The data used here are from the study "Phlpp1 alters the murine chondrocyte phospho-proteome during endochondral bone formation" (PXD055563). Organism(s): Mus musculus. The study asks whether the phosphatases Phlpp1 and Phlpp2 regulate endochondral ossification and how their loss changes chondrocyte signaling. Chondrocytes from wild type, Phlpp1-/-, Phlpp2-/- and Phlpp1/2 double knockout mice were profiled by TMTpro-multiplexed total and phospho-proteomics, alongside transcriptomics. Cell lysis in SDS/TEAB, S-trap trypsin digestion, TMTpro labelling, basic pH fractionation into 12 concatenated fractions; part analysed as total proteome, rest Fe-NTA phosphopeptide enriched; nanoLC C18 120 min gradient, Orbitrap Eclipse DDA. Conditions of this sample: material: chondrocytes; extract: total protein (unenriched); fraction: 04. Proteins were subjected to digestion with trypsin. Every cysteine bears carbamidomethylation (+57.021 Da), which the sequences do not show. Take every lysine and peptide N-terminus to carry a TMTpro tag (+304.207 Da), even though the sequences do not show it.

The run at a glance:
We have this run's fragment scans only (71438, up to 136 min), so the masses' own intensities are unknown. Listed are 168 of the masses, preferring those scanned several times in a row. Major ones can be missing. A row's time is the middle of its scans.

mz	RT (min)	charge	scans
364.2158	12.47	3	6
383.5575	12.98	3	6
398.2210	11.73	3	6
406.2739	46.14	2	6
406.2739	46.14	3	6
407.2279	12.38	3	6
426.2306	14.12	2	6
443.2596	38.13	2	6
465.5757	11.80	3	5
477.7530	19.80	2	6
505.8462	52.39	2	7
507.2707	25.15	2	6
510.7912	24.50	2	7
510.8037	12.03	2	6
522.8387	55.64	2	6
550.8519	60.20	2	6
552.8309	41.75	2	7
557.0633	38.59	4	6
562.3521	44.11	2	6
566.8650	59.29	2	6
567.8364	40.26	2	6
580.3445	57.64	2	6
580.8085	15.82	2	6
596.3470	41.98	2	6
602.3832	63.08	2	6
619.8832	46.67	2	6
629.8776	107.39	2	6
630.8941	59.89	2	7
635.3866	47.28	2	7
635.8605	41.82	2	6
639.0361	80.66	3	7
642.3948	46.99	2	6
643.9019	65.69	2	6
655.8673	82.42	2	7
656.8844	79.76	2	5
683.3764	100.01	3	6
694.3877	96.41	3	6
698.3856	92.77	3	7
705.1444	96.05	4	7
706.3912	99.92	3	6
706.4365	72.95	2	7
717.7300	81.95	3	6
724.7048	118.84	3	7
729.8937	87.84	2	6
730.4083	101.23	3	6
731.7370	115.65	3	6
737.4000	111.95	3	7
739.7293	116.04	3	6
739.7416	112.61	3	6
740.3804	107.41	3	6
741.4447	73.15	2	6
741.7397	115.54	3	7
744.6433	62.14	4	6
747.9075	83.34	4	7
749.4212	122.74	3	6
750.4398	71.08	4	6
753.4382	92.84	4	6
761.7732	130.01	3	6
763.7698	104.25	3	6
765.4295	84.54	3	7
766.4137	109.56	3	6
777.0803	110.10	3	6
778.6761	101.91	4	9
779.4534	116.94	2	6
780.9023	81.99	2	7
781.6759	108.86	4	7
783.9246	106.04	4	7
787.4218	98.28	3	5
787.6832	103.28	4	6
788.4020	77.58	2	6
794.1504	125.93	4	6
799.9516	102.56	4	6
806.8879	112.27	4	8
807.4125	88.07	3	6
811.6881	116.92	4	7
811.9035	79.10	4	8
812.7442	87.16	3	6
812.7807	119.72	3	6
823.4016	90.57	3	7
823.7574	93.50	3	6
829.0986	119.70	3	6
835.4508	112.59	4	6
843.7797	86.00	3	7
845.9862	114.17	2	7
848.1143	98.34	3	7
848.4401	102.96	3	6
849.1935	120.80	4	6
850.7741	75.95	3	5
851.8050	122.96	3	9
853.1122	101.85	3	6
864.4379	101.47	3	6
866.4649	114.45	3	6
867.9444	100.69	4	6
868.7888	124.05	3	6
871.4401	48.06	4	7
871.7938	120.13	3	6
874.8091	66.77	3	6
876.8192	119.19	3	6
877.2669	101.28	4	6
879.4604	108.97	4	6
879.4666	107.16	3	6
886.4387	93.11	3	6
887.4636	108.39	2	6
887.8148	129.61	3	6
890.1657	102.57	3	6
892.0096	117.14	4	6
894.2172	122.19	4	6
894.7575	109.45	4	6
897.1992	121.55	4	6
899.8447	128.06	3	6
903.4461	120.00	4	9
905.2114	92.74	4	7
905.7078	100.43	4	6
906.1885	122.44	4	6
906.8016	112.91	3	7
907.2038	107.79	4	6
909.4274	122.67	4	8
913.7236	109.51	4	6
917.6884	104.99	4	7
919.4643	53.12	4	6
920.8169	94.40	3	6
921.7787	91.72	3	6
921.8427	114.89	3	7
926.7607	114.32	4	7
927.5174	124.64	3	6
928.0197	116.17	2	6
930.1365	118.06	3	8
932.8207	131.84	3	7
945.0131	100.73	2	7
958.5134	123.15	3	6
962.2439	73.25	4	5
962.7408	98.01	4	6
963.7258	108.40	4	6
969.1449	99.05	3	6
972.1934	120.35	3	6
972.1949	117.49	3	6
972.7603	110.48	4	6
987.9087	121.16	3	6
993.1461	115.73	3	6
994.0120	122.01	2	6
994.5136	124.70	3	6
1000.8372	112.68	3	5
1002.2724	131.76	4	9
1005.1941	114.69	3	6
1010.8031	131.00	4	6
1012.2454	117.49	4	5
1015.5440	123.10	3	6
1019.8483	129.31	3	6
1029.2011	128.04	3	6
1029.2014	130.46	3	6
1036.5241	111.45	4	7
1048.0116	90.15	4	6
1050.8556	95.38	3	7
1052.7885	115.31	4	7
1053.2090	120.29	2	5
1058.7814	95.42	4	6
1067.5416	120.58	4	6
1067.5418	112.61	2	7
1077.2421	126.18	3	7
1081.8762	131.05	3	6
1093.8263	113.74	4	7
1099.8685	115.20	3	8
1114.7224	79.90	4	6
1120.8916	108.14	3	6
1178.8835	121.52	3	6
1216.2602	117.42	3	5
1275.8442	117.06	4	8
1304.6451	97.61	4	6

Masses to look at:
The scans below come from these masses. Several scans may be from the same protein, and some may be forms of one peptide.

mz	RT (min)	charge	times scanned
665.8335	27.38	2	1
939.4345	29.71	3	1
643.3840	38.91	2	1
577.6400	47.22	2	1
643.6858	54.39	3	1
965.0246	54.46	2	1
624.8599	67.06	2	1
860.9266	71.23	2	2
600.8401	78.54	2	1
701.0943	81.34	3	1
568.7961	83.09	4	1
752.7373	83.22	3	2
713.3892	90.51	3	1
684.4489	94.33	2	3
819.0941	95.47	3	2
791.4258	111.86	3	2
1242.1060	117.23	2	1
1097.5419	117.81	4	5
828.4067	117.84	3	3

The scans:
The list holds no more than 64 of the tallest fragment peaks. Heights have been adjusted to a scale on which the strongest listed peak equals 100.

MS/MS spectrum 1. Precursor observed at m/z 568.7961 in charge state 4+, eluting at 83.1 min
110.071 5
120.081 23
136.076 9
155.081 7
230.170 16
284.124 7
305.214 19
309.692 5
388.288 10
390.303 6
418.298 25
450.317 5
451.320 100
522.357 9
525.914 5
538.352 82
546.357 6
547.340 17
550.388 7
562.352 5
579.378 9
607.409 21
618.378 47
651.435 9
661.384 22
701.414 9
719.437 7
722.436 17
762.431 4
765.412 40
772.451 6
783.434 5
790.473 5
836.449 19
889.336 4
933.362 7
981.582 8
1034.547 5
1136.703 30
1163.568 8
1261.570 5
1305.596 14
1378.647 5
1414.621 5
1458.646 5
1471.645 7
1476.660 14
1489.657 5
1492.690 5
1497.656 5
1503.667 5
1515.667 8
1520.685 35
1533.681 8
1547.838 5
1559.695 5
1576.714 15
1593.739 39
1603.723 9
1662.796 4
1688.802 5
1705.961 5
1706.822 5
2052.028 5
Ranked matches:
* LQDTYNLDTNTISK with a calcium ion in place of two protons (+37.947 Da); the site is not settled (confidence 90%)
From: Prolyl 4-hydroxylase subunit alpha-1 (P4ha1, Q60715)
Peak labels:
110.071 5 unknown
120.081 23 unknown
136.076 9 Imm-Y
155.081 7 unknown
230.170 16 unknown
284.124 7 unknown
305.214 19 cleaved tag
309.692 5 unknown
388.288 10 unknown
390.303 6 a(1)
418.298 25 b(1)
450.317 5 unknown
451.320 100 y(1)
522.357 9 unknown
525.914 5 unknown
538.352 82 y(2)
546.357 6 b(2)
547.340 17 unknown
550.388 7 unknown
562.352 5 unknown
579.378 9 unknown
607.409 21 unknown
618.378 47 unknown
651.435 9 y(3)
661.384 22 b(3)
701.414 9 unknown
719.437 7 unknown
722.436 17 unknown
762.431 4 b(4)
765.412 40 unknown
772.451 6 unknown
783.434 5 unknown
790.473 5 unknown
836.449 19 unknown
889.336 4 unknown
933.362 7 unknown
981.582 8 unknown
1034.547 5 unknown
1136.703 30 unknown
1163.568 8 unknown
1261.570 5 unknown
1305.596 14 b(8)
1378.647 5 unknown
1414.621 5 unknown
1458.646 5 unknown
1471.645 7 unknown
1476.660 14 unknown
1489.657 5 unknown
1492.690 5 a(10)
1497.656 5 unknown
1503.667 5 b(10)-NH3
1515.667 8 unknown
1520.685 35 b(10)
1533.681 8 unknown
1547.838 5 unknown
1559.695 5 unknown
1576.714 15 unknown
1593.739 39 unknown
1603.723 9 b(11)-H2O
1662.796 4 unknown
1688.802 5 unknown
1705.961 5 unknown
1706.822 5 unknown
2052.028 5 unknown

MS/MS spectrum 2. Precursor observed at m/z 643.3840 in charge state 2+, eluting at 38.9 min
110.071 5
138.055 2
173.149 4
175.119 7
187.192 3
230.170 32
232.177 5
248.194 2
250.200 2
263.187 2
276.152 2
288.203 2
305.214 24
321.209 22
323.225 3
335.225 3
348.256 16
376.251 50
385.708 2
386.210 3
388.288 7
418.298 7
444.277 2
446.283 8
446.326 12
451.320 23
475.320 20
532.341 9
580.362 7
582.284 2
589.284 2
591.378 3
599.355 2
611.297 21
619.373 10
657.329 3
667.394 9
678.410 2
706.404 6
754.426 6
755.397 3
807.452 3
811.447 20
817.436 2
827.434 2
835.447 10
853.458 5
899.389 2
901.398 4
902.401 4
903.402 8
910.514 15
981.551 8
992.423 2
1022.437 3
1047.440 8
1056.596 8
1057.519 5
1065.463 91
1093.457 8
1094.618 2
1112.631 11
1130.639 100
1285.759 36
Ranked matches:
* AVGSSEK (confidence 99%)
From: Antigen peptide transporter 1 (Tap1, P21958)
Peak labels:
110.071 5 unknown
138.055 2 unknown
173.149 4 unknown
175.119 7 unknown
187.192 3 unknown
230.170 32 unknown
232.177 5 unknown
248.194 2 unknown
250.200 2 unknown
263.187 2 unknown
276.152 2 unknown
288.203 2 unknown
305.214 24 cleaved tag
321.209 22 unknown
323.225 3 unknown
335.225 3 unknown
348.256 16 a(1)
376.251 50 b(1)
385.708 2 unknown
386.210 3 unknown
388.288 7 unknown
418.298 7 unknown
444.277 2 unknown
446.283 8 unknown
446.326 12 unknown
451.320 23 y(1)
475.320 20 b(2)
532.341 9 b(3)
580.362 7 y(2)
582.284 2 unknown
589.284 2 unknown
591.378 3 a(4)
599.355 2 unknown
611.297 21 unknown
619.373 10 b(4)
657.329 3 unknown
667.394 9 y(3)
678.410 2 a(5)
706.404 6 b(5)
754.426 6 y(4)
755.397 3 unknown
807.452 3 a(6)
811.447 20 y(5)
817.436 2 b(6)-H2O
827.434 2 unknown
835.447 10 b(6)
853.458 5 unknown
899.389 2 unknown
901.398 4 unknown
902.401 4 unknown
903.402 8 unknown
910.514 15 y(6)
981.551 8 unknown
992.423 2 unknown
1022.437 3 unknown
1047.440 8 unknown
1056.596 8 unknown
1057.519 5 unknown
1065.463 91 unknown
1093.457 8 unknown
1094.618 2 unknown
1112.631 11 unknown
1130.639 100 unknown
1285.759 36 p

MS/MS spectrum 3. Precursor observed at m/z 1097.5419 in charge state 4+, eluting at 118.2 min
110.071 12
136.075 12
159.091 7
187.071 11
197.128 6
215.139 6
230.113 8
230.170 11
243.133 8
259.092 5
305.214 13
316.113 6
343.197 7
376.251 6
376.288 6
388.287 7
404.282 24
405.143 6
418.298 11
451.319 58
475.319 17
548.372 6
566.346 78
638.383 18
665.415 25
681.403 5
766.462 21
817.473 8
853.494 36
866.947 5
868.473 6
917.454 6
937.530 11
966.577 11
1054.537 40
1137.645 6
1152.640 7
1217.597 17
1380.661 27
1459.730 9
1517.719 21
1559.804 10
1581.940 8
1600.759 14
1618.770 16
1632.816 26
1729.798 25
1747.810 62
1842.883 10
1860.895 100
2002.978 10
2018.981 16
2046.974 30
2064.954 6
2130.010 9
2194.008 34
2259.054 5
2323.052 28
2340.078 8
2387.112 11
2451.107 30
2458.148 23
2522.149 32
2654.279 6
Ranked matches:
* VAYTEADYYHTELWM[Oxidation]EQALTQLEEGELSTVDK (confidence 99%)
From: Prolyl 4-hydroxylase subunit alpha-1 (P4ha1, Q60715)
Peak labels:
110.071 12 Imm-H
136.075 12 Imm-Y
159.091 7 Imm-W
187.071 11 internal AD
197.128 6 internal LT-H2O
215.139 6 internal LT
230.113 8 internal TQ
230.170 11 unknown
243.133 8 internal EL
259.092 5 internal EE
305.214 13 cleaved tag
316.113 6 internal EAD
343.197 7 internal LTQ
376.251 6 unknown
376.288 6 a(1)
388.287 7 unknown
404.282 24 b(1)
405.143 6 internal M[Oxidation]EQ
418.298 11 unknown
451.319 58 y(1)
475.319 17 b(2)
548.372 6 unknown
566.346 78 y(2)
638.383 18 b(3)
665.415 25 y(3)
681.403 5 unknown
766.462 21 y(4)
817.473 8 unknown
853.494 36 y(5)
866.947 5 unknown
868.473 6 b(5)
917.454 6 unknown
937.530 11 unknown
966.577 11 y(6)
1054.537 40 b(7)
1137.645 6 unknown
1152.640 7 y(8)
1217.597 17 b(8)
1380.661 27 b(9)
1459.730 9 unknown
1517.719 21 b(10)
1559.804 10 unknown
1581.940 8 unknown
1600.759 14 b(11)-H2O
1618.770 16 b(11)
1632.816 26 unknown
1729.798 25 b(12)-H2O
1747.810 62 b(12)
1842.883 10 b(13)-H2O
1860.895 100 b(13)
2002.978 10 unknown
2018.981 16 a(14)
2046.974 30 b(14)
2064.954 6 unknown
2130.010 9 b(15)-CH4SO
2194.008 34 b(15)
2259.054 5 b(16)-CH4SO
2323.052 28 b(16)
2340.078 8 unknown
2387.112 11 b(17)-CH4SO
2451.107 30 b(17)
2458.148 23 b(18)-CH4SO
2522.149 32 b(18)
2654.279 6 unknown

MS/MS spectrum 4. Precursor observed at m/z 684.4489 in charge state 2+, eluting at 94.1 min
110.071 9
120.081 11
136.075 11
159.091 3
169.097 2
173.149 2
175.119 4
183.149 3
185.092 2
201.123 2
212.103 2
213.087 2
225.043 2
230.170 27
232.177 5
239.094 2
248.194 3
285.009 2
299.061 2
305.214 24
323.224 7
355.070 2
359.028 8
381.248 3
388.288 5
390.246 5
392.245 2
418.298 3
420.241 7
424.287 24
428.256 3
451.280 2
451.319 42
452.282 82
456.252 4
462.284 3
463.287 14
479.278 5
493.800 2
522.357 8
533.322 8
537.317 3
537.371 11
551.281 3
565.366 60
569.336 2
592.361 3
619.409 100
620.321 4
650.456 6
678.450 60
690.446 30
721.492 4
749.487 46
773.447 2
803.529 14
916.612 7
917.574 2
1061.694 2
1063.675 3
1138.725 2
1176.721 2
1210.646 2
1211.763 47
Ranked matches:
* FILAPAK (confidence 99%)
From: Prolyl 4-hydroxylase subunit alpha-1 (P4ha1, Q60715)
Peak labels:
110.071 9 unknown
120.081 11 Imm-F
136.075 11 unknown
159.091 3 unknown
169.097 2 internal AP
173.149 2 unknown
175.119 4 unknown
183.149 3 unknown
185.092 2 unknown
201.123 2 unknown
212.103 2 unknown
213.087 2 unknown
225.043 2 unknown
230.170 27 unknown
232.177 5 unknown
239.094 2 unknown
248.194 3 unknown
285.009 2 unknown
299.061 2 unknown
305.214 24 cleaved tag
323.224 7 unknown
355.070 2 unknown
359.028 8 unknown
381.248 3 unknown
388.288 5 unknown
390.246 5 unknown
392.245 2 unknown
418.298 3 unknown
420.241 7 unknown
424.287 24 a(1)
428.256 3 unknown
451.280 2 unknown
451.319 42 y(1)
452.282 82 b(1)
456.252 4 unknown
462.284 3 unknown
463.287 14 unknown
479.278 5 unknown
493.800 2 unknown
522.357 8 y(2)
533.322 8 unknown
537.317 3 unknown
537.371 11 a(2)
551.281 3 unknown
565.366 60 b(2)
569.336 2 unknown
592.361 3 unknown
619.409 100 y(3)
620.321 4 unknown
650.456 6 a(3)
678.450 60 b(3)
690.446 30 y(4)
721.492 4 a(4)
749.487 46 b(4)
773.447 2 unknown
803.529 14 y(5)
916.612 7 y(6)
917.574 2 b(6)
1061.694 2 unknown
1063.675 3 unknown
1138.725 2 unknown
1176.721 2 unknown
1210.646 2 unknown
1211.763 47 unknown

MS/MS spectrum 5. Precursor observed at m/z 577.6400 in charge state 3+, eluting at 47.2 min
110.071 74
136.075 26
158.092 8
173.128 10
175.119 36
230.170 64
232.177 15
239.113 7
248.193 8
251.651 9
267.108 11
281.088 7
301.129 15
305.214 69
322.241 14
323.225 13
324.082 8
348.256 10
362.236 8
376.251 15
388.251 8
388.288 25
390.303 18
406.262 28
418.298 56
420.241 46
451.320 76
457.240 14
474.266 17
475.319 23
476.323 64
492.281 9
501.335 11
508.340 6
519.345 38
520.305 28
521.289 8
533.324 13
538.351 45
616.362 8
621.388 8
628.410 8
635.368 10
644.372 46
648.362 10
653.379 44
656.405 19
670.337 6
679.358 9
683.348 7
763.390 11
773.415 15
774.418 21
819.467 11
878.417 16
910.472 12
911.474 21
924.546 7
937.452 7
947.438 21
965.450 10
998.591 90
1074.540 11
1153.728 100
Ranked matches:
* TNQDDSLDSK (confidence 99%)
From: Protein sel-1 homolog 1 (Sel1l, Q9Z2G6)
Peak labels:
110.071 74 unknown
136.075 26 unknown
158.092 8 unknown
173.128 10 unknown
175.119 36 unknown
230.170 64 unknown
232.177 15 unknown
239.113 7 unknown
248.193 8 unknown
251.651 9 unknown
267.108 11 unknown
281.088 7 unknown
301.129 15 unknown
305.214 69 cleaved tag
322.241 14 unknown
323.225 13 unknown
324.082 8 unknown
348.256 10 unknown
362.236 8 unknown
376.251 15 unknown
388.251 8 unknown
388.288 25 unknown
390.303 18 unknown
406.262 28 b(1)
418.298 56 unknown
420.241 46 unknown
451.320 76 y(1)
457.240 14 unknown
474.266 17 unknown
475.319 23 unknown
476.323 64 unknown
492.281 9 unknown
501.335 11 unknown
508.340 6 unknown
519.345 38 unknown
520.305 28 b(2)
521.289 8 unknown
533.324 13 unknown
538.351 45 y(2)
616.362 8 unknown
621.388 8 unknown
628.410 8 unknown
635.368 10 y(3)-H2O
644.372 46 unknown
648.362 10 b(3)
653.379 44 y(3)
656.405 19 unknown
670.337 6 unknown
679.358 9 unknown
683.348 7 unknown
763.390 11 b(4)
773.415 15 unknown
774.418 21 unknown
819.467 11 unknown
878.417 16 b(5)
910.472 12 unknown
911.474 21 unknown
924.546 7 unknown
937.452 7 a(6)
947.438 21 b(6)-H2O
965.450 10 b(6)
998.591 90 unknown
1074.540 11 unknown
1153.728 100 unknown

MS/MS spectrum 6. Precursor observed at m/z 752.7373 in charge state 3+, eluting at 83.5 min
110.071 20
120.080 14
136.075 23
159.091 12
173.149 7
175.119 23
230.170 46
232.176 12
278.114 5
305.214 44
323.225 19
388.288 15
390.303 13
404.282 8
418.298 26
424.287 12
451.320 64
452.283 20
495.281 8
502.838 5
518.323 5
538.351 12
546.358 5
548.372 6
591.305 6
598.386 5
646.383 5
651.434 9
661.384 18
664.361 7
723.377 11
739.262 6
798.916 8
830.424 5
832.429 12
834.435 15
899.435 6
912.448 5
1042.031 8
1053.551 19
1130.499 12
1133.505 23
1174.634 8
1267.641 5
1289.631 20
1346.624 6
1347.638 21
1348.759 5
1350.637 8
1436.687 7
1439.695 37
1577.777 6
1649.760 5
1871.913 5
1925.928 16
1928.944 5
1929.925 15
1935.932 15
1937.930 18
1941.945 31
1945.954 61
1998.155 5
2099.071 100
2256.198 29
Against scan 1, the neutral mass is about 15.97 Da lighter. The peaks in common include scan 1's b(1), b(2), b(3), y(1), y(2) and y(3). Moved by the same mass: that scan's b(8) to 1289.631.
Ranked matches:
* LQDTYNLDTNTISK, carrying a sodium ion in place of a proton (+21.982 Da) at an undetermined site (confidence 90%)
From: Prolyl 4-hydroxylase subunit alpha-1 (P4ha1, Q60715)
Peak labels:
110.071 20 unknown
120.080 14 unknown
136.075 23 Imm-Y
159.091 12 unknown
173.149 7 unknown
175.119 23 unknown
230.170 46 unknown
232.176 12 unknown
278.114 5 unknown
305.214 44 cleaved tag
323.225 19 unknown
388.288 15 unknown
390.303 13 a(1)
404.282 8 unknown
418.298 26 b(1)
424.287 12 unknown
451.320 64 y(1)
452.283 20 unknown
495.281 8 unknown
502.838 5 unknown
518.323 5 unknown
538.351 12 y(2)
546.358 5 b(2)
548.372 6 unknown
591.305 6 unknown
598.386 5 unknown
646.383 5 unknown
651.434 9 y(3)
661.384 18 b(3)
664.361 7 unknown
723.377 11 unknown
739.262 6 unknown
798.916 8 unknown
830.424 5 unknown
832.429 12 unknown
834.435 15 unknown
899.435 6 unknown
912.448 5 unknown
1042.031 8 unknown
1053.551 19 unknown
1130.499 12 unknown
1133.505 23 unknown
1174.634 8 unknown
1267.641 5 unknown
1289.631 20 b(8)
1346.624 6 unknown
1347.638 21 unknown
1348.759 5 unknown
1350.637 8 unknown
1436.687 7 unknown
1439.695 37 unknown
1577.777 6 unknown
1649.760 5 unknown
1871.913 5 unknown
1925.928 16 unknown
1928.944 5 unknown
1929.925 15 unknown
1935.932 15 unknown
1937.930 18 unknown
1941.945 31 unknown
1945.954 61 unknown
1998.155 5 unknown
2099.071 100 unknown
2256.198 29 p

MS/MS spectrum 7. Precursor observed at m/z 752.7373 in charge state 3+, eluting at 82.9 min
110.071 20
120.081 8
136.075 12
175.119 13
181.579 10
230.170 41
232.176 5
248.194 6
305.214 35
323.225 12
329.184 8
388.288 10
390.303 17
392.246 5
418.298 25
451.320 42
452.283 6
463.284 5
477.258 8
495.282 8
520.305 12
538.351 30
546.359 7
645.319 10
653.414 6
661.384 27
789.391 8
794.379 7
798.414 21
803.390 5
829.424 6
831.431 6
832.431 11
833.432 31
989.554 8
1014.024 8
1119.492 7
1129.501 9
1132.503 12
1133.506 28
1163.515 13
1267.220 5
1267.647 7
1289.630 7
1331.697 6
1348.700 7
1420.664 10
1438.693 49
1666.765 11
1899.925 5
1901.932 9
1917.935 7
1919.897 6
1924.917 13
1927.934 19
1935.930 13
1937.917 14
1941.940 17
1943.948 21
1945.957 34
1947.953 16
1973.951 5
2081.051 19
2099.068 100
The same neutral mass and time as scan 6, whose b(2), b(3), b(8) and y(2) recur. So this is probably the same peptide, although on its own this scan gives no match.
Ranked matches: unidentified

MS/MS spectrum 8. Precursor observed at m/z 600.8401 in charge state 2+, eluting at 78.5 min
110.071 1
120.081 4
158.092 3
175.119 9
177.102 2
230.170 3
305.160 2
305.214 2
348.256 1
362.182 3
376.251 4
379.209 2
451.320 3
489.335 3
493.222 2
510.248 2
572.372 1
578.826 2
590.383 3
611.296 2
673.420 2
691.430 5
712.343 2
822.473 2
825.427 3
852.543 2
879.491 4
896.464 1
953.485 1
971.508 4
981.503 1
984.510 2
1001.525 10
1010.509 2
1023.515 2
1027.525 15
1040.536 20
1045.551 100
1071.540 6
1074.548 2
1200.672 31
Ranked matches:
* ALTTMGFR (confidence 99%)
From: Sorcin (Sri, Q6P069)
Peak labels:
110.071 1 unknown
120.081 4 Imm-F
158.092 3 y(1)-NH3
175.119 9 y(1)
177.102 2 unknown
230.170 3 unknown
305.160 2 y(2)-NH3
305.214 2 cleaved tag
348.256 1 a(1)
362.182 3 y(3)-NH3
376.251 4 b(1)
379.209 2 y(3)
451.320 3 unknown
489.335 3 b(2)
493.222 2 y(4)-NH3
510.248 2 y(4)
572.372 1 b(3)-H2O
578.826 2 unknown
590.383 3 b(3)
611.296 2 y(5)
673.420 2 b(4)-H2O
691.430 5 b(4)
712.343 2 y(6)
822.473 2 b(5)
825.427 3 y(7)
852.543 2 unknown
879.491 4 b(6)
896.464 1 unknown
953.485 1 unknown
971.508 4 unknown
981.503 1 unknown
984.510 2 unknown
1001.525 10 unknown
1010.509 2 unknown
1023.515 2 unknown
1027.525 15 unknown
1040.536 20 unknown
1045.551 100 unknown
1071.540 6 unknown
1074.548 2 unknown
1200.672 31 p

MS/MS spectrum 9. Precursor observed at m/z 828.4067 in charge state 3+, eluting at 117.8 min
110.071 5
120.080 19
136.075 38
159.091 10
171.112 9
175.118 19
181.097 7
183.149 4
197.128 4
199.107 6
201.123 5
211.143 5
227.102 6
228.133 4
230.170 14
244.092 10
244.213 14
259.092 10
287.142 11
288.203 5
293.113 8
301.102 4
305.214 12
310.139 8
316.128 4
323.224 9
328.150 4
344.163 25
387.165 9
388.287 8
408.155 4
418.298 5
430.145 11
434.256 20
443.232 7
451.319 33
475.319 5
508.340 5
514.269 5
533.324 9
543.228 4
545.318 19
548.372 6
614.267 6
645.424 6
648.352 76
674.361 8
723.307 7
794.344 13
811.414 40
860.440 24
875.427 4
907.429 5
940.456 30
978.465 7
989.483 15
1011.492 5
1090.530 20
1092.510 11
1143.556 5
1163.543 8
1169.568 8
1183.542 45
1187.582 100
Ranked matches:
* EVDYEAGDIPTEWEAWIR (confidence 99%)
From: NADH dehydrogenase [ubiquinone] 1 alpha subcomplex assembly factor 2 (Ndufaf2, Q59J78)
Peak labels:
110.071 5 unknown
120.080 19 unknown
136.075 38 Imm-Y
159.091 10 Imm-W
171.112 9 internal PT-CO
175.118 19 y(1)
181.097 7 internal PT-H2O
183.149 4 internal IP-CO
197.128 4 unknown
199.107 6 internal PT
201.123 5 unknown
211.143 5 internal IP
227.102 6 unknown
228.133 4 unknown
230.170 14 unknown
244.092 10 internal AGD
244.213 14 unknown
259.092 10 unknown
287.142 11 unknown
288.203 5 y(2)
293.113 8 internal YE
301.102 4 unknown
305.214 12 cleaved tag
310.139 8 internal PTE-H2O
316.128 4 internal EW
323.224 9 unknown
328.150 4 internal PTE
344.163 25 unknown
387.165 9 internal WEA
388.287 8 unknown
408.155 4 unknown
418.298 5 unknown
430.145 11 unknown
434.256 20 b(1)
443.232 7 unknown
451.319 33 unknown
475.319 5 unknown
508.340 5 unknown
514.269 5 unknown
533.324 9 b(2)
543.228 4 unknown
545.318 19 y(4)
548.372 6 unknown
614.267 6 unknown
645.424 6 unknown
648.352 76 b(3)
674.361 8 y(5)
723.307 7 unknown
794.344 13 unknown
811.414 40 b(4)
860.440 24 y(6)
875.427 4 unknown
907.429 5 unknown
940.456 30 b(5)
978.465 7 unknown
989.483 15 y(7)
1011.492 5 b(6)
1090.530 20 y(8)
1092.510 11 unknown
1143.556 5 unknown
1163.543 8 unknown
1169.568 8 y(9)-H2O
1183.542 45 b(8)
1187.582 100 y(9)

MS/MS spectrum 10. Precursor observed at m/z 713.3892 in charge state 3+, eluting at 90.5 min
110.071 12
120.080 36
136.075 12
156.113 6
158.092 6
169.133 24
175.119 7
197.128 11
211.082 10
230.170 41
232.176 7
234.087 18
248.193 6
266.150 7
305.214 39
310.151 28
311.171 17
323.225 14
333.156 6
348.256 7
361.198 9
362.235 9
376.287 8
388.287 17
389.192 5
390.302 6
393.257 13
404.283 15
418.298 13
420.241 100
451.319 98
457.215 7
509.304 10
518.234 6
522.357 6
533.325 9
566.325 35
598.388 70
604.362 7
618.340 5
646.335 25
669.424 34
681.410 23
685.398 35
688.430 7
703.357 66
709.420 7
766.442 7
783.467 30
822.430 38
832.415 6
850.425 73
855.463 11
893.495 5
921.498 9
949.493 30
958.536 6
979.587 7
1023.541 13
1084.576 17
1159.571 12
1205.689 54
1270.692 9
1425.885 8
Ranked matches:
* DPEGFVGH[Oxidation]PVNAFK (confidence 75%)
From: Prolyl 4-hydroxylase subunit alpha-1 (P4ha1, Q60715), if the peptide is right
Peak labels:
110.071 12 Imm-H
120.080 36 Imm-F
136.075 12 unknown
156.113 6 unknown
158.092 6 unknown
169.133 24 internal PV-CO
175.119 7 unknown
197.128 11 internal PV
211.082 10 internal GH[Oxidation]
230.170 41 unknown
232.176 7 unknown
234.087 18 unknown
248.193 6 unknown
266.150 7 unknown
305.214 39 cleaved tag
310.151 28 internal VGH[Oxidation]
311.171 17 internal PVN
323.225 14 unknown
333.156 6 internal NAF
348.256 7 unknown
361.198 9 unknown
362.235 9 unknown
376.287 8 unknown
388.287 17 unknown
389.192 5 unknown
390.302 6 unknown
393.257 13 unknown
404.283 15 unknown
418.298 13 unknown
420.241 100 b(1)
451.319 98 y(1)
457.215 7 internal FVGH[Oxidation]
509.304 10 unknown
518.234 6 unknown
522.357 6 unknown
533.325 9 unknown
566.325 35 unknown
598.388 70 y(2)
604.362 7 unknown
618.340 5 a(3)
646.335 25 b(3)
669.424 34 y(3)
681.410 23 unknown
685.398 35 unknown
688.430 7 unknown
703.357 66 b(4)
709.420 7 unknown
766.442 7 y(4)-NH3
783.467 30 y(4)
822.430 38 a(5)
832.415 6 b(5)-H2O
850.425 73 b(5)
855.463 11 unknown
893.495 5 unknown
921.498 9 a(6)
949.493 30 b(6)
958.536 6 unknown
979.587 7 y(6)
1023.541 13 unknown
1084.576 17 unknown
1159.571 12 b(8)
1205.689 54 unknown
1270.692 9 unknown
1425.885 8 unknown

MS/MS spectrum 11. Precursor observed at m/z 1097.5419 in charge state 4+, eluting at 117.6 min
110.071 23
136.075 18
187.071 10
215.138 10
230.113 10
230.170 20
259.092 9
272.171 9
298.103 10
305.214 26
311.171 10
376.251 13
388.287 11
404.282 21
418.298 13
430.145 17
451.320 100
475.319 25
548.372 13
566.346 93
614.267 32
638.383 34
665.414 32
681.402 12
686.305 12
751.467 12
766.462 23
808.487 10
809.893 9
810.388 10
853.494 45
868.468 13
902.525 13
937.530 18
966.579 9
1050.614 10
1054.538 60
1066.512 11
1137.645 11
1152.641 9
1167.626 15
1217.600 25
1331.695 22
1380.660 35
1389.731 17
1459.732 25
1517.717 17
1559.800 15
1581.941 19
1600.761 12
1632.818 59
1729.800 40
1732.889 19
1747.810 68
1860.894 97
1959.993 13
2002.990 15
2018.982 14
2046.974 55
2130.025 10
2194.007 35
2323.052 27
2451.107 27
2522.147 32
Same precursor as scan 3. The peaks in common include that scan's b(18), y(1), y(2), y(3), y(4), y(5), y(6) and y(8).
Ranked matches:
* VAYTEADYYHTELWM[Oxidation]EQALTQLEEGELSTVDK (confidence 99%)
From: Prolyl 4-hydroxylase subunit alpha-1 (P4ha1, Q60715)
Peak labels:
110.071 23 Imm-H
136.075 18 Imm-Y
187.071 10 internal AD
215.138 10 internal LT
230.113 10 internal TQ
230.170 20 unknown
259.092 9 internal EE
272.171 9 unknown
298.103 10 unknown
305.214 26 cleaved tag
311.171 10 unknown
376.251 13 unknown
388.287 11 unknown
404.282 21 b(1)
418.298 13 unknown
430.145 17 unknown
451.320 100 y(1)
475.319 25 b(2)
548.372 13 unknown
566.346 93 y(2)
614.267 32 unknown
638.383 34 b(3)
665.414 32 y(3)
681.402 12 unknown
686.305 12 unknown
751.467 12 unknown
766.462 23 y(4)
808.487 10 unknown
809.893 9 b(11)++
810.388 10 b(11)++ isotope
853.494 45 y(5)
868.468 13 b(5)
902.525 13 unknown
937.530 18 unknown
966.579 9 y(6)
1050.614 10 unknown
1054.538 60 b(7)
1066.512 11 unknown
1137.645 11 unknown
1152.641 9 y(8)
1167.626 15 unknown
1217.600 25 b(8)
1331.695 22 unknown
1380.660 35 b(9)
1389.731 17 unknown
1459.732 25 unknown
1517.717 17 b(10)
1559.800 15 unknown
1581.941 19 unknown
1600.761 12 b(11)-H2O
1632.818 59 unknown
1729.800 40 b(12)-H2O
1732.889 19 unknown
1747.810 68 b(12)
1860.894 97 b(13)
1959.993 13 unknown
2002.990 15 unknown
2018.982 14 a(14)
2046.974 55 b(14)
2130.025 10 b(15)-CH4SO
2194.007 35 b(15)
2323.052 27 b(16)
2451.107 27 b(17)
2522.147 32 b(18)

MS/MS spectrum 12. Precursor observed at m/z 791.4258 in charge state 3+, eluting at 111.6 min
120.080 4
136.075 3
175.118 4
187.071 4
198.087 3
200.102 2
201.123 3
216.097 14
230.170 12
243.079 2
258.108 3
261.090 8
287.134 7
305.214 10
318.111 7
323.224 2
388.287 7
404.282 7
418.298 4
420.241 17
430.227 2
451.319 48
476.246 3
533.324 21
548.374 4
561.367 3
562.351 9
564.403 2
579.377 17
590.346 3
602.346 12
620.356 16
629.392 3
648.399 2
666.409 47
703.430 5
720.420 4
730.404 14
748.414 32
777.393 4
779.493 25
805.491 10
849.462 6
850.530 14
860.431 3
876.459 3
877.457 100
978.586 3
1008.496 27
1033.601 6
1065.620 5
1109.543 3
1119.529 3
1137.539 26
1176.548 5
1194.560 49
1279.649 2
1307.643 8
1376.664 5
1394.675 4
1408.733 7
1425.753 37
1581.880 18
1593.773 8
Ranked matches:
* DISQEMEGLSQALSQK (confidence 99%)
From: Golgb1 protein (Golgb1, B2RWW2)
Peak labels:
120.080 4 unknown
136.075 3 unknown
175.118 4 unknown
187.071 4 internal EG
198.087 3 internal SQ-H2O
200.102 2 internal QA
201.123 3 internal IS
216.097 14 internal SQ
230.170 12 unknown
243.079 2 internal EM-H2O
258.108 3 internal QE
261.090 8 internal EM
287.134 7 internal SQA
305.214 10 cleaved tag
318.111 7 internal MEG
323.224 2 unknown
388.287 7 unknown
404.282 7 unknown
418.298 4 unknown
420.241 17 b(1)
430.227 2 unknown
451.319 48 y(1)
476.246 3 unknown
533.324 21 b(2)
548.374 4 unknown
561.367 3 y(2)-H2O
562.351 9 y(2)-NH3
564.403 2 unknown
579.377 17 y(2)
590.346 3 unknown
602.346 12 b(3)-H2O
620.356 16 b(3)
629.392 3 unknown
648.399 2 y(3)-H2O
666.409 47 y(3)
703.430 5 unknown
720.420 4 a(4)
730.404 14 b(4)-H2O
748.414 32 b(4)
777.393 4 unknown
779.493 25 y(4)
805.491 10 unknown
849.462 6 a(5)
850.530 14 y(5)
860.431 3 b(5)-NH3
876.459 3 unknown
877.457 100 b(5)
978.586 3 y(6)
1008.496 27 b(6)
1033.601 6 unknown
1065.620 5 y(7)
1109.543 3 a(7)
1119.529 3 b(7)-H2O
1137.539 26 b(7)
1176.548 5 b(8)-H2O
1194.560 49 b(8)
1279.649 2 a(9)
1307.643 8 b(9)
1376.664 5 b(10)-H2O
1394.675 4 b(10)
1408.733 7 unknown
1425.753 37 unknown
1581.880 18 unknown
1593.773 8 b(12)

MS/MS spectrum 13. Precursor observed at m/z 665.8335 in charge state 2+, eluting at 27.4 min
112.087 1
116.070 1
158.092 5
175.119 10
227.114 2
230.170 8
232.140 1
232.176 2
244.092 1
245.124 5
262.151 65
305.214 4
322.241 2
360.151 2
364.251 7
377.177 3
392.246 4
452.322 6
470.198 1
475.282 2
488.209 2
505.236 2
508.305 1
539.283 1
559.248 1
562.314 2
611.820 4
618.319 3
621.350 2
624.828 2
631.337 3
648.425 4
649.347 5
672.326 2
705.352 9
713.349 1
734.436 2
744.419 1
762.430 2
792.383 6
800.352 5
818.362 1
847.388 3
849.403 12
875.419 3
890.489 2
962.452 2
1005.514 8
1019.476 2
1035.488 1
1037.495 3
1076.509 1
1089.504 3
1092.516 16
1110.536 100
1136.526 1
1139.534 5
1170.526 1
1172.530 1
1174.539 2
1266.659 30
Ranked matches:
* SM[Oxidation]SSLQDSR (confidence 99%)
From: Golgb1 protein (Golgb1, B2RWW2)
Peak labels:
112.087 1 Imm-R-NH3
116.070 1 unknown
158.092 5 y(1)-NH3
175.119 10 y(1)
227.114 2 unknown
230.170 8 unknown
232.140 1 unknown
232.176 2 unknown
244.092 1 unknown
245.124 5 y(2)-NH3
262.151 65 y(2)
305.214 4 cleaved tag
322.241 2 unknown
360.151 2 y(3)-NH3
364.251 7 a(1)
377.177 3 y(3)
392.246 4 b(1)
452.322 6 unknown
470.198 1 unknown
475.282 2 b(2)-CH4SO
488.209 2 y(4)-NH3
505.236 2 y(4)
508.305 1 unknown
539.283 1 b(2)
559.248 1 unknown
562.314 2 b(3)-CH4SO
611.820 4 unknown
618.319 3 y(5)
621.350 2 unknown
624.828 2 unknown
631.337 3 unknown
648.425 4 unknown
649.347 5 b(4)-CH4SO
672.326 2 unknown
705.352 9 y(6)
713.349 1 b(4)
734.436 2 unknown
744.419 1 unknown
762.430 2 b(5)-CH4SO
792.383 6 y(7)
800.352 5 unknown
818.362 1 unknown
847.388 3 unknown
849.403 12 unknown
875.419 3 y(8)-CH4SO
890.489 2 b(6)-CH4SO
962.452 2 unknown
1005.514 8 b(7)-CH4SO
1019.476 2 unknown
1035.488 1 unknown
1037.495 3 unknown
1076.509 1 unknown
1089.504 3 unknown
1092.516 16 unknown
1110.536 100 unknown
1136.526 1 unknown
1139.534 5 unknown
1170.526 1 unknown
1172.530 1 unknown
1174.539 2 unknown
1266.659 30 unknown

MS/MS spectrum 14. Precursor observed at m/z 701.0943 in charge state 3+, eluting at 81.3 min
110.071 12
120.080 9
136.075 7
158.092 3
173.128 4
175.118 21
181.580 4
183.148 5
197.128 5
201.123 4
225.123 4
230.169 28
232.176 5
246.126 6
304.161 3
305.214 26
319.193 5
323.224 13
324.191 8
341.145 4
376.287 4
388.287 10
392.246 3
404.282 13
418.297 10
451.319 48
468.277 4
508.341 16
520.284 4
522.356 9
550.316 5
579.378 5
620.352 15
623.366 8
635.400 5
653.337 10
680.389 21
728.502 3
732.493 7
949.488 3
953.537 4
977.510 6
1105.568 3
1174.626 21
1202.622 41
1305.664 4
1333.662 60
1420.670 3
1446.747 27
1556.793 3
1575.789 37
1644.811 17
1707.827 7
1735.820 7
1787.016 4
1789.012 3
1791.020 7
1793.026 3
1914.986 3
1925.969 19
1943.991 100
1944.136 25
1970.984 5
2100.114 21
Ranked matches:
* VSEIEDQLKK (confidence 90%)
From: Golgb1 protein (Golgb1, B2RWW2)
Peak labels:
110.071 12 unknown
120.080 9 unknown
136.075 7 unknown
158.092 3 unknown
173.128 4 unknown
175.118 21 unknown
181.580 4 unknown
183.148 5 unknown
197.128 5 unknown
201.123 4 unknown
225.123 4 unknown
230.169 28 unknown
232.176 5 unknown
246.126 6 unknown
304.161 3 unknown
305.214 26 cleaved tag
319.193 5 unknown
323.224 13 unknown
324.191 8 unknown
341.145 4 unknown
376.287 4 a(1)
388.287 10 unknown
392.246 3 unknown
404.282 13 b(1)
418.297 10 unknown
451.319 48 y(1)
468.277 4 unknown
508.341 16 unknown
520.284 4 unknown
522.356 9 unknown
550.316 5 unknown
579.378 5 unknown
620.352 15 b(3)
623.366 8 unknown
635.400 5 unknown
653.337 10 unknown
680.389 21 unknown
728.502 3 unknown
732.493 7 unknown
949.488 3 unknown
953.537 4 unknown
977.510 6 b(6)
1105.568 3 b(7)
1174.626 21 unknown
1202.622 41 unknown
1305.664 4 unknown
1333.662 60 unknown
1420.670 3 unknown
1446.747 27 unknown
1556.793 3 unknown
1575.789 37 unknown
1644.811 17 unknown
1707.827 7 unknown
1735.820 7 unknown
1787.016 4 unknown
1789.012 3 unknown
1791.020 7 unknown
1793.026 3 unknown
1914.986 3 unknown
1925.969 19 unknown
1943.991 100 unknown
1944.136 25 unknown
1970.984 5 unknown
2100.114 21 unknown

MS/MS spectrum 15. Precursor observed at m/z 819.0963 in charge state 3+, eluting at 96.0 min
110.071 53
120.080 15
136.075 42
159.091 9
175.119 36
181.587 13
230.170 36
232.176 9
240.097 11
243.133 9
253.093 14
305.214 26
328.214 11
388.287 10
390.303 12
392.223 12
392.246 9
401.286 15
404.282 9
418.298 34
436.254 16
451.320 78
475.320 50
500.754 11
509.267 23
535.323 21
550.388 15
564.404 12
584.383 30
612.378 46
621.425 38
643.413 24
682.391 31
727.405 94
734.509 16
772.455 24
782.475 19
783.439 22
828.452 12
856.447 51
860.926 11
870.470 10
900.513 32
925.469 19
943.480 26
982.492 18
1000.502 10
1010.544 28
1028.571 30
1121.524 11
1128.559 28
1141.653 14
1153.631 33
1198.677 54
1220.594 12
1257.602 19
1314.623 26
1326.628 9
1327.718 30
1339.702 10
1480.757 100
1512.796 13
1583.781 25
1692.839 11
Ranked matches:
* LGHDESGQEGLQQELELLR (confidence 99%)
From: Golgb1 protein (Golgb1, B2RWW2)
Peak labels:
110.071 53 Imm-H
120.080 15 unknown
136.075 42 unknown
159.091 9 unknown
175.119 36 y(1)
181.587 13 unknown
230.170 36 unknown
232.176 9 unknown
240.097 11 unknown
243.133 9 internal EL
253.093 14 internal HD
305.214 26 cleaved tag
328.214 11 unknown
388.287 10 unknown
390.303 12 a(1)
392.223 12 unknown
392.246 9 unknown
401.286 15 y(3)
404.282 9 unknown
418.298 34 b(1)
436.254 16 unknown
451.320 78 unknown
475.320 50 b(2)
500.754 11 b(7)++
509.267 23 unknown
535.323 21 unknown
550.388 15 unknown
564.404 12 unknown
584.383 30 a(3)
612.378 46 b(3)
621.425 38 unknown
643.413 24 y(5)
682.391 31 unknown
727.405 94 b(4)
734.509 16 unknown
772.455 24 y(6)
782.475 19 unknown
783.439 22 unknown
828.452 12 a(5)
856.447 51 b(5)
860.926 11 unknown
870.470 10 unknown
900.513 32 y(7)
925.469 19 b(6)-H2O
943.480 26 b(6)
982.492 18 b(7)-H2O
1000.502 10 b(7)
1010.544 28 unknown
1028.571 30 y(8)
1121.524 11 unknown
1128.559 28 b(8)
1141.653 14 y(9)
1153.631 33 unknown
1198.677 54 y(10)
1220.594 12 unknown
1257.602 19 b(9)
1314.623 26 b(10)
1326.628 9 unknown
1327.718 30 y(11)
1339.702 10 unknown
1480.757 100 unknown
1512.796 13 y(13)
1583.781 25 unknown
1692.839 11 unknown

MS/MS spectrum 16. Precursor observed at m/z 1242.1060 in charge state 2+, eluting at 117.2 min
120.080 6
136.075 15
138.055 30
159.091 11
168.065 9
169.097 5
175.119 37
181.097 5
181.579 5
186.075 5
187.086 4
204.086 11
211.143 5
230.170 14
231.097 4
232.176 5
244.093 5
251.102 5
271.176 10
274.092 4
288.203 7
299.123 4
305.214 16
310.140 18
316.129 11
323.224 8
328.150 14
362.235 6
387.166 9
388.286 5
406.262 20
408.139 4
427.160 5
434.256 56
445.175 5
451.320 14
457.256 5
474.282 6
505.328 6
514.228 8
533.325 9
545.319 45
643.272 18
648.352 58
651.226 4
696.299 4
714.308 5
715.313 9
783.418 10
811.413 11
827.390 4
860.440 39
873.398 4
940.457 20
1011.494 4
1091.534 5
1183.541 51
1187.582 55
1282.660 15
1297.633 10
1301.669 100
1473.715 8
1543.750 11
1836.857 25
The same neutral mass as scan 9, at another charge. Shared peaks include that scan's b(5), b(6), b(8), y(1), y(2), y(4), y(6) and y(9).
Ranked matches:
* EVDYEAGDIPTEWEAWIR (confidence 99%)
From: NADH dehydrogenase [ubiquinone] 1 alpha subcomplex assembly factor 2 (Ndufaf2, Q59J78)
Peak labels:
120.080 6 unknown
136.075 15 Imm-Y
138.055 30 unknown
159.091 11 Imm-W
168.065 9 unknown
169.097 5 unknown
175.119 37 y(1)
181.097 5 unknown
181.579 5 unknown
186.075 5 unknown
187.086 4 unknown
204.086 11 unknown
211.143 5 internal IP
230.170 14 unknown
231.097 4 internal TE
232.176 5 unknown
244.093 5 internal AGD
251.102 5 unknown
271.176 10 y(2)-NH3
274.092 4 unknown
288.203 7 y(2)
299.123 4 unknown
305.214 16 cleaved tag
310.140 18 internal PTE-H2O
316.129 11 internal EW
323.224 8 unknown
328.150 14 internal PTE
362.235 6 unknown
387.166 9 internal WEA
388.286 5 unknown
406.262 20 a(1)
408.139 4 internal DYE
427.160 5 internal EWE-H2O
434.256 56 b(1)
445.175 5 internal EWE
451.320 14 unknown
457.256 5 y(3)-NH3
474.282 6 y(3)
505.328 6 a(2)
514.228 8 internal PTEW
533.325 9 b(2)
545.319 45 y(4)
643.272 18 internal PTEWE
648.352 58 b(3)
651.226 4 unknown
696.299 4 unknown
714.308 5 internal PTEWEA
715.313 9 unknown
783.418 10 a(4)
811.413 11 b(4)
827.390 4 unknown
860.440 39 y(6)
873.398 4 unknown
940.457 20 b(5)
1011.494 4 b(6)
1091.534 5 unknown
1183.541 51 b(8)
1187.582 55 y(9)
1282.660 15 y(10)-H2O
1297.633 10 unknown
1301.669 100 unknown
1473.715 8 unknown
1543.750 11 y(13)
1836.857 25 unknown

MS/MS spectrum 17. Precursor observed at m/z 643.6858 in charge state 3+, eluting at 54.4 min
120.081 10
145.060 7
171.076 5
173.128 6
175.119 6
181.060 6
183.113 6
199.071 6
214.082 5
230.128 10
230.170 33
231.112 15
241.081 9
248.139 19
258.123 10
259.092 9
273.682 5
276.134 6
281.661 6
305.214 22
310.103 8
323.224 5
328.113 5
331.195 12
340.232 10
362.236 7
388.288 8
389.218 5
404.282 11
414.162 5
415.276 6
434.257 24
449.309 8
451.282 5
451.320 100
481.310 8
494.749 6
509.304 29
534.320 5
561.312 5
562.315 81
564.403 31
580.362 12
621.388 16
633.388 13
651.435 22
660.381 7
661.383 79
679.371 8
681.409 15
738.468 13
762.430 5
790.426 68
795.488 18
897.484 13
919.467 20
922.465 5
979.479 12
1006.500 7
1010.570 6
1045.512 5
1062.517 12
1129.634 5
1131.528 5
Ranked matches:
* EQVEESGAGSSLK (confidence 99%)
From: Golgb1 protein (Golgb1, B2RWW2)
Peak labels:
120.081 10 unknown
145.060 7 internal SG
171.076 5 unknown
173.128 6 unknown
175.119 6 unknown
181.060 6 unknown
183.113 6 unknown
199.071 6 unknown
214.082 5 unknown
230.128 10 unknown
230.170 33 unknown
231.112 15 unknown
241.081 9 internal EE-H2O
248.139 19 unknown
258.123 10 unknown
259.092 9 internal EE
273.682 5 unknown
276.134 6 unknown
281.661 6 unknown
305.214 22 cleaved tag
310.103 8 unknown
323.224 5 unknown
328.113 5 unknown
331.195 12 unknown
340.232 10 unknown
362.236 7 unknown
388.288 8 unknown
389.218 5 unknown
404.282 11 unknown
414.162 5 unknown
415.276 6 unknown
434.257 24 b(1)
449.309 8 unknown
451.282 5 unknown
451.320 100 y(1)
481.310 8 unknown
494.749 6 unknown
509.304 29 unknown
534.320 5 a(2)
561.312 5 y(9)-H2O++
562.315 81 b(2)
564.403 31 y(2)
580.362 12 unknown
621.388 16 unknown
633.388 13 a(3)
651.435 22 y(3)
660.381 7 unknown
661.383 79 b(3)
679.371 8 unknown
681.409 15 unknown
738.468 13 y(4)
762.430 5 a(4)
790.426 68 b(4)
795.488 18 y(5)
897.484 13 unknown
919.467 20 b(5)
922.465 5 unknown
979.479 12 unknown
1006.500 7 b(6)
1010.570 6 y(8)
1045.512 5 b(7)-H2O
1062.517 12 unknown
1129.634 5 unknown
1131.528 5 unknown

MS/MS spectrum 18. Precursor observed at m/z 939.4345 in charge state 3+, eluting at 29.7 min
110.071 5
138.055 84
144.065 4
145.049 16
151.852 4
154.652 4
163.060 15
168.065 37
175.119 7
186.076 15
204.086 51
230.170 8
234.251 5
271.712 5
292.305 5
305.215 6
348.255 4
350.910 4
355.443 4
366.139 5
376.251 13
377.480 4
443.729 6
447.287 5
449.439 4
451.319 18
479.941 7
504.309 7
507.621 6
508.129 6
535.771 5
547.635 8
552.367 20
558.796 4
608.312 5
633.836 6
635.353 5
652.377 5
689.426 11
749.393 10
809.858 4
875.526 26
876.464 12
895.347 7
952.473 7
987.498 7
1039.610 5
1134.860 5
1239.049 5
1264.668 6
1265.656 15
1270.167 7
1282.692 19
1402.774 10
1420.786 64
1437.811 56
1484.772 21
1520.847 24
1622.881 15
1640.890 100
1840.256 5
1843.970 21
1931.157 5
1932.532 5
Ranked matches:
* AAGMN[Glycan:HexNAc2Hex6]HTK (confidence 90%)
From: Protein sel-1 homolog 1 (Sel1l, Q9Z2G6)
Peak labels:
110.071 5 Imm-H
138.055 84 ox HexNAc fragment
144.065 4 ox HexNAc fragment
145.049 16 unknown
151.852 4 unknown
154.652 4 unknown
163.060 15 unknown
168.065 37 ox HexNAc-2H2O
175.119 7 unknown
186.076 15 ox HexNAc-H2O
204.086 51 ox HexNAc
230.170 8 unknown
234.251 5 unknown
271.712 5 unknown
292.305 5 unknown
305.215 6 cleaved tag
348.255 4 a(1)
350.910 4 unknown
355.443 4 unknown
366.139 5 ox HexHexNAc
376.251 13 b(1)
377.480 4 unknown
443.729 6 b(6)++
447.287 5 b(2)
449.439 4 unknown
451.319 18 y(1)
479.941 7 Y0+++
504.309 7 b(3)
507.621 6 unknown
508.129 6 unknown
535.771 5 unknown
547.635 8 Y1+++
552.367 20 y(2)
558.796 4 unknown
608.312 5 unknown
633.836 6 unknown
635.353 5 b(4)
652.377 5 unknown
689.426 11 y(3)
749.393 10 b(5)
809.858 4 unknown
875.526 26 unknown
876.464 12 unknown
895.347 7 unknown
952.473 7 unknown
987.498 7 b(7)
1039.610 5 unknown
1134.860 5 unknown
1239.049 5 unknown
1264.668 6 unknown
1265.656 15 unknown
1270.167 7 unknown
1282.692 19 unknown
1402.774 10 unknown
1420.786 64 unknown
1437.811 56 Y0
1484.772 21 unknown
1520.847 24 unknown
1622.881 15 unknown
1640.890 100 Y1
1840.256 5 unknown
1843.970 21 Y2
1931.157 5 unknown
1932.532 5 unknown

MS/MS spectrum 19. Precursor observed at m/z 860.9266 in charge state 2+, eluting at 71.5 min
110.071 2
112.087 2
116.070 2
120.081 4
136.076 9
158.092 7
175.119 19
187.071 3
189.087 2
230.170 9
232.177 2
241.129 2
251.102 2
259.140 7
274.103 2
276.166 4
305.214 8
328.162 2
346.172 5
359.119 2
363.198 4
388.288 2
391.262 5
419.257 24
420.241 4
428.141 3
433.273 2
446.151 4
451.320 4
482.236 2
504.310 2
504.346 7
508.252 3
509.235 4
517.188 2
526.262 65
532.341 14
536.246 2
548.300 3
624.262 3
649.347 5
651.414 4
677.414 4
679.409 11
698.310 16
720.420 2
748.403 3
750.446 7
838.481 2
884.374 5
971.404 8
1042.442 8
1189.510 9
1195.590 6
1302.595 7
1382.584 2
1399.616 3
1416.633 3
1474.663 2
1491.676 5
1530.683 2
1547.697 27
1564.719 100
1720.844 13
Ranked matches:
* NLFASGEGDYSTR (confidence 99%)
From: Prolyl 4-hydroxylase subunit alpha-1 (P4ha1, Q60715)
Peak labels:
110.071 2 unknown
112.087 2 Imm-R-NH3
116.070 2 unknown
120.081 4 Imm-F
136.076 9 Imm-Y
158.092 7 y(1)-NH3
175.119 19 y(1)
187.071 3 internal GE
189.087 2 internal ST
230.170 9 unknown
232.177 2 unknown
241.129 2 unknown
251.102 2 internal YS
259.140 7 y(2)-NH3
274.103 2 internal SGE
276.166 4 y(2)
305.214 8 cleaved tag
328.162 2 unknown
346.172 5 y(3)-NH3
359.119 2 internal GEGD
363.198 4 y(3)
388.288 2 unknown
391.262 5 a(1)
419.257 24 b(1)
420.241 4 unknown
428.141 3 unknown
433.273 2 unknown
446.151 4 unknown
451.320 4 unknown
482.236 2 unknown
504.310 2 unknown
504.346 7 a(2)
508.252 3 y(4)-H2O
509.235 4 y(4)-NH3
517.188 2 unknown
526.262 65 y(4)
532.341 14 b(2)
536.246 2 unknown
548.300 3 unknown
624.262 3 y(5)-NH3
649.347 5 unknown
651.414 4 a(3)
677.414 4 unknown
679.409 11 b(3)
698.310 16 y(6)
720.420 2 unknown
748.403 3 unknown
750.446 7 b(4)
838.481 2 unknown
884.374 5 y(8)
971.404 8 y(9)
1042.442 8 y(10)
1189.510 9 y(11)
1195.590 6 b(9)
1302.595 7 y(12)
1382.584 2 unknown
1399.616 3 unknown
1416.633 3 unknown
1474.663 2 unknown
1491.676 5 unknown
1530.683 2 unknown
1547.697 27 unknown
1564.719 100 unknown
1720.844 13 p

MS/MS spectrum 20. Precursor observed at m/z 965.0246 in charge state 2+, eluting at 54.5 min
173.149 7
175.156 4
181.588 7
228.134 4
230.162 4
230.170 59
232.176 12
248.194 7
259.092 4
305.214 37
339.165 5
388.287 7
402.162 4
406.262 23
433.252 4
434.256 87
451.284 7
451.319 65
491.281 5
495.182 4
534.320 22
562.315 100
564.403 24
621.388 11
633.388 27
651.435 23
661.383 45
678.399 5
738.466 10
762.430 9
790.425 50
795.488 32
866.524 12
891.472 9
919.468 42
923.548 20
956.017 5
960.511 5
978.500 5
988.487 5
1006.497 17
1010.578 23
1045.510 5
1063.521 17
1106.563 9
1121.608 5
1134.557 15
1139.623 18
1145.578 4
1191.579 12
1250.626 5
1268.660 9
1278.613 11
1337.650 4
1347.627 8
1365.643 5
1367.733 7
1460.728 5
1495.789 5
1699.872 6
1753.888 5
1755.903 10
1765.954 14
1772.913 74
The same neutral mass as scan 17, in a different charge state and at about the same time. Recurring here: that scan's b(5), b(6), y(1), y(2), y(3), y(4), y(5) and y(8).
Ranked matches:
* EQVEESGAGSSLK (confidence 99%)
From: Golgb1 protein (Golgb1, B2RWW2)
Peak labels:
173.149 7 unknown
175.156 4 unknown
181.588 7 unknown
228.134 4 internal QV
230.162 4 unknown
230.170 59 unknown
232.176 12 unknown
248.194 7 unknown
259.092 4 internal EE
305.214 37 cleaved tag
339.165 5 unknown
388.287 7 unknown
402.162 4 unknown
406.262 23 a(1)
433.252 4 unknown
434.256 87 b(1)
451.284 7 unknown
451.319 65 y(1)
491.281 5 unknown
495.182 4 unknown
534.320 22 a(2)
562.315 100 b(2)
564.403 24 y(2)
621.388 11 unknown
633.388 27 a(3)
651.435 23 y(3)
661.383 45 b(3)
678.399 5 unknown
738.466 10 y(4)
762.430 9 a(4)
790.425 50 b(4)
795.488 32 y(5)
866.524 12 y(6)
891.472 9 a(5)
919.468 42 b(5)
923.548 20 y(7)
956.017 5 p-H2O++
960.511 5 unknown
978.500 5 a(6)
988.487 5 b(6)-H2O
1006.497 17 b(6)
1010.578 23 y(8)
1045.510 5 b(7)-H2O
1063.521 17 b(7)
1106.563 9 a(8)
1121.608 5 y(9)-H2O
1134.557 15 b(8)
1139.623 18 y(9)
1145.578 4 unknown
1191.579 12 b(9)
1250.626 5 unknown
1268.660 9 y(10)
1278.613 11 b(10)
1337.650 4 a(11)
1347.627 8 b(11)-H2O
1365.643 5 b(11)
1367.733 7 y(11)
1460.728 5 b(12)-H2O
1495.789 5 y(12)
1699.872 6 unknown
1753.888 5 unknown
1755.903 10 unknown
1765.954 14 unknown
1772.913 74 unknown

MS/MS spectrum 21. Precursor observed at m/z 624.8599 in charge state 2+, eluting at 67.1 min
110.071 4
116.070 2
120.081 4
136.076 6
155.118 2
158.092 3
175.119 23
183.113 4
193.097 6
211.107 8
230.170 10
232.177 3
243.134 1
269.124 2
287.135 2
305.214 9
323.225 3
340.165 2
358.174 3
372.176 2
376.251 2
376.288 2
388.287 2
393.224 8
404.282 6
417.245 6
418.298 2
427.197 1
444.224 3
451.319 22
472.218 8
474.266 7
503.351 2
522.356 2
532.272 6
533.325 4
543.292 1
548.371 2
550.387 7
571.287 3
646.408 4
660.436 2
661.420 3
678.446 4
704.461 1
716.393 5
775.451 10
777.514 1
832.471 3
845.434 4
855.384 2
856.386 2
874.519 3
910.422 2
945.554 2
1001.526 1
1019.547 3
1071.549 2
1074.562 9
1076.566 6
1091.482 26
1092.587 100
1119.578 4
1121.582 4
Ranked matches:
* VELEVAER (confidence 99%)
From: Golgb1 protein (Golgb1, B2RWW2)
Peak labels:
110.071 4 unknown
116.070 2 unknown
120.081 4 unknown
136.076 6 unknown
155.118 2 unknown
158.092 3 y(1)-NH3
175.119 23 y(1)
183.113 4 unknown
193.097 6 unknown
211.107 8 unknown
230.170 10 unknown
232.177 3 unknown
243.134 1 unknown
269.124 2 unknown
287.135 2 y(2)-NH3
305.214 9 cleaved tag
323.225 3 unknown
340.165 2 unknown
358.174 3 y(3)-NH3
372.176 2 unknown
376.251 2 unknown
376.288 2 a(1)
388.287 2 unknown
393.224 8 unknown
404.282 6 b(1)
417.245 6 unknown
418.298 2 unknown
427.197 1 unknown
444.224 3 unknown
451.319 22 unknown
472.218 8 unknown
474.266 7 y(4)
503.351 2 unknown
522.356 2 unknown
532.272 6 unknown
533.325 4 b(2)
543.292 1 unknown
548.371 2 unknown
550.387 7 unknown
571.287 3 unknown
646.408 4 b(3)
660.436 2 unknown
661.420 3 unknown
678.446 4 unknown
704.461 1 unknown
716.393 5 y(6)
775.451 10 b(4)
777.514 1 unknown
832.471 3 unknown
845.434 4 y(7)
855.384 2 unknown
856.386 2 unknown
874.519 3 b(5)
910.422 2 unknown
945.554 2 b(6)
1001.526 1 unknown
1019.547 3 unknown
1071.549 2 unknown
1074.562 9 unknown
1076.566 6 unknown
1091.482 26 unknown
1092.587 100 unknown
1119.578 4 unknown
1121.582 4 unknown

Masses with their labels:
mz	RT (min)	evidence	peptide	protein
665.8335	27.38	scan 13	SM[Oxidation]SSLQDSR	Golgb1
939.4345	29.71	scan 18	AAGMN[Glycan:HexNAc2Hex6]HTK	Sel1l
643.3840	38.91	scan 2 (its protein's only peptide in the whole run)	AVGSSEK	Tap1 (rests on one peptide)
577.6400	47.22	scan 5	TNQDDSLDSK	Sel1l
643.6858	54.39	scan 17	EQVEESGAGSSLK	Golgb1
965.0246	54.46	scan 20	EQVEESGAGSSLK	Golgb1
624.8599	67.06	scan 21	VELEVAER	Golgb1
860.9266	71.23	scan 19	NLFASGEGDYSTR	P4ha1
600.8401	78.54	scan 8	ALTTMGFR	Sri
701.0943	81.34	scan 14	VSEIEDQLKK	Golgb1
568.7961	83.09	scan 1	LQDTYNLDTNTISK with a calcium ion in place of two protons (+37.947 Da) (unlocalised)	P4ha1
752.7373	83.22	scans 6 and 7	LQDTYNLDTNTISK + a sodium ion in place of a proton (+21.982 Da) (site open)	P4ha1
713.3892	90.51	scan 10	DPEGFVGH[Oxidation]PVNAFK (uncertain)	P4ha1, if the peptide is right
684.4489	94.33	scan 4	FILAPAK	P4ha1
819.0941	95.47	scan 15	LGHDESGQEGLQQELELLR	Golgb1
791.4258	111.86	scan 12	DISQEMEGLSQALSQK	Golgb1
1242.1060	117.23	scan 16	EVDYEAGDIPTEWEAWIR	Ndufaf2
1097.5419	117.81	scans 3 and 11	VAYTEADYYHTELWM[Oxidation]EQALTQLEEGELSTVDK	P4ha1
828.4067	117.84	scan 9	EVDYEAGDIPTEWEAWIR	Ndufaf2

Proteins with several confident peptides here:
- Scans 1, 3, 4, 6, 11 and 19: 4 peptides of Prolyl 4-hydroxylase subunit alpha-1 (P4ha1, Q60715). These scans cover residues 137-150, 173-204, 321-327 and 487-499 of its 534 residues. Scan 10 may belong here too.
- Scans 5 and 18: 2 peptides of Protein sel-1 homolog 1 (Sel1l, Q9Z2G6). These scans cover residues 28-37 and 209-216 of its 790 residues.
- Scans 12, 13, 14, 15, 17, 20 and 21: 6 peptides of Golgb1 protein (Golgb1, B2RWW2). These scans cover residues 332-339, 857-872, 948-979, 2654-2663 and 2720-2728 of its 3238 residues.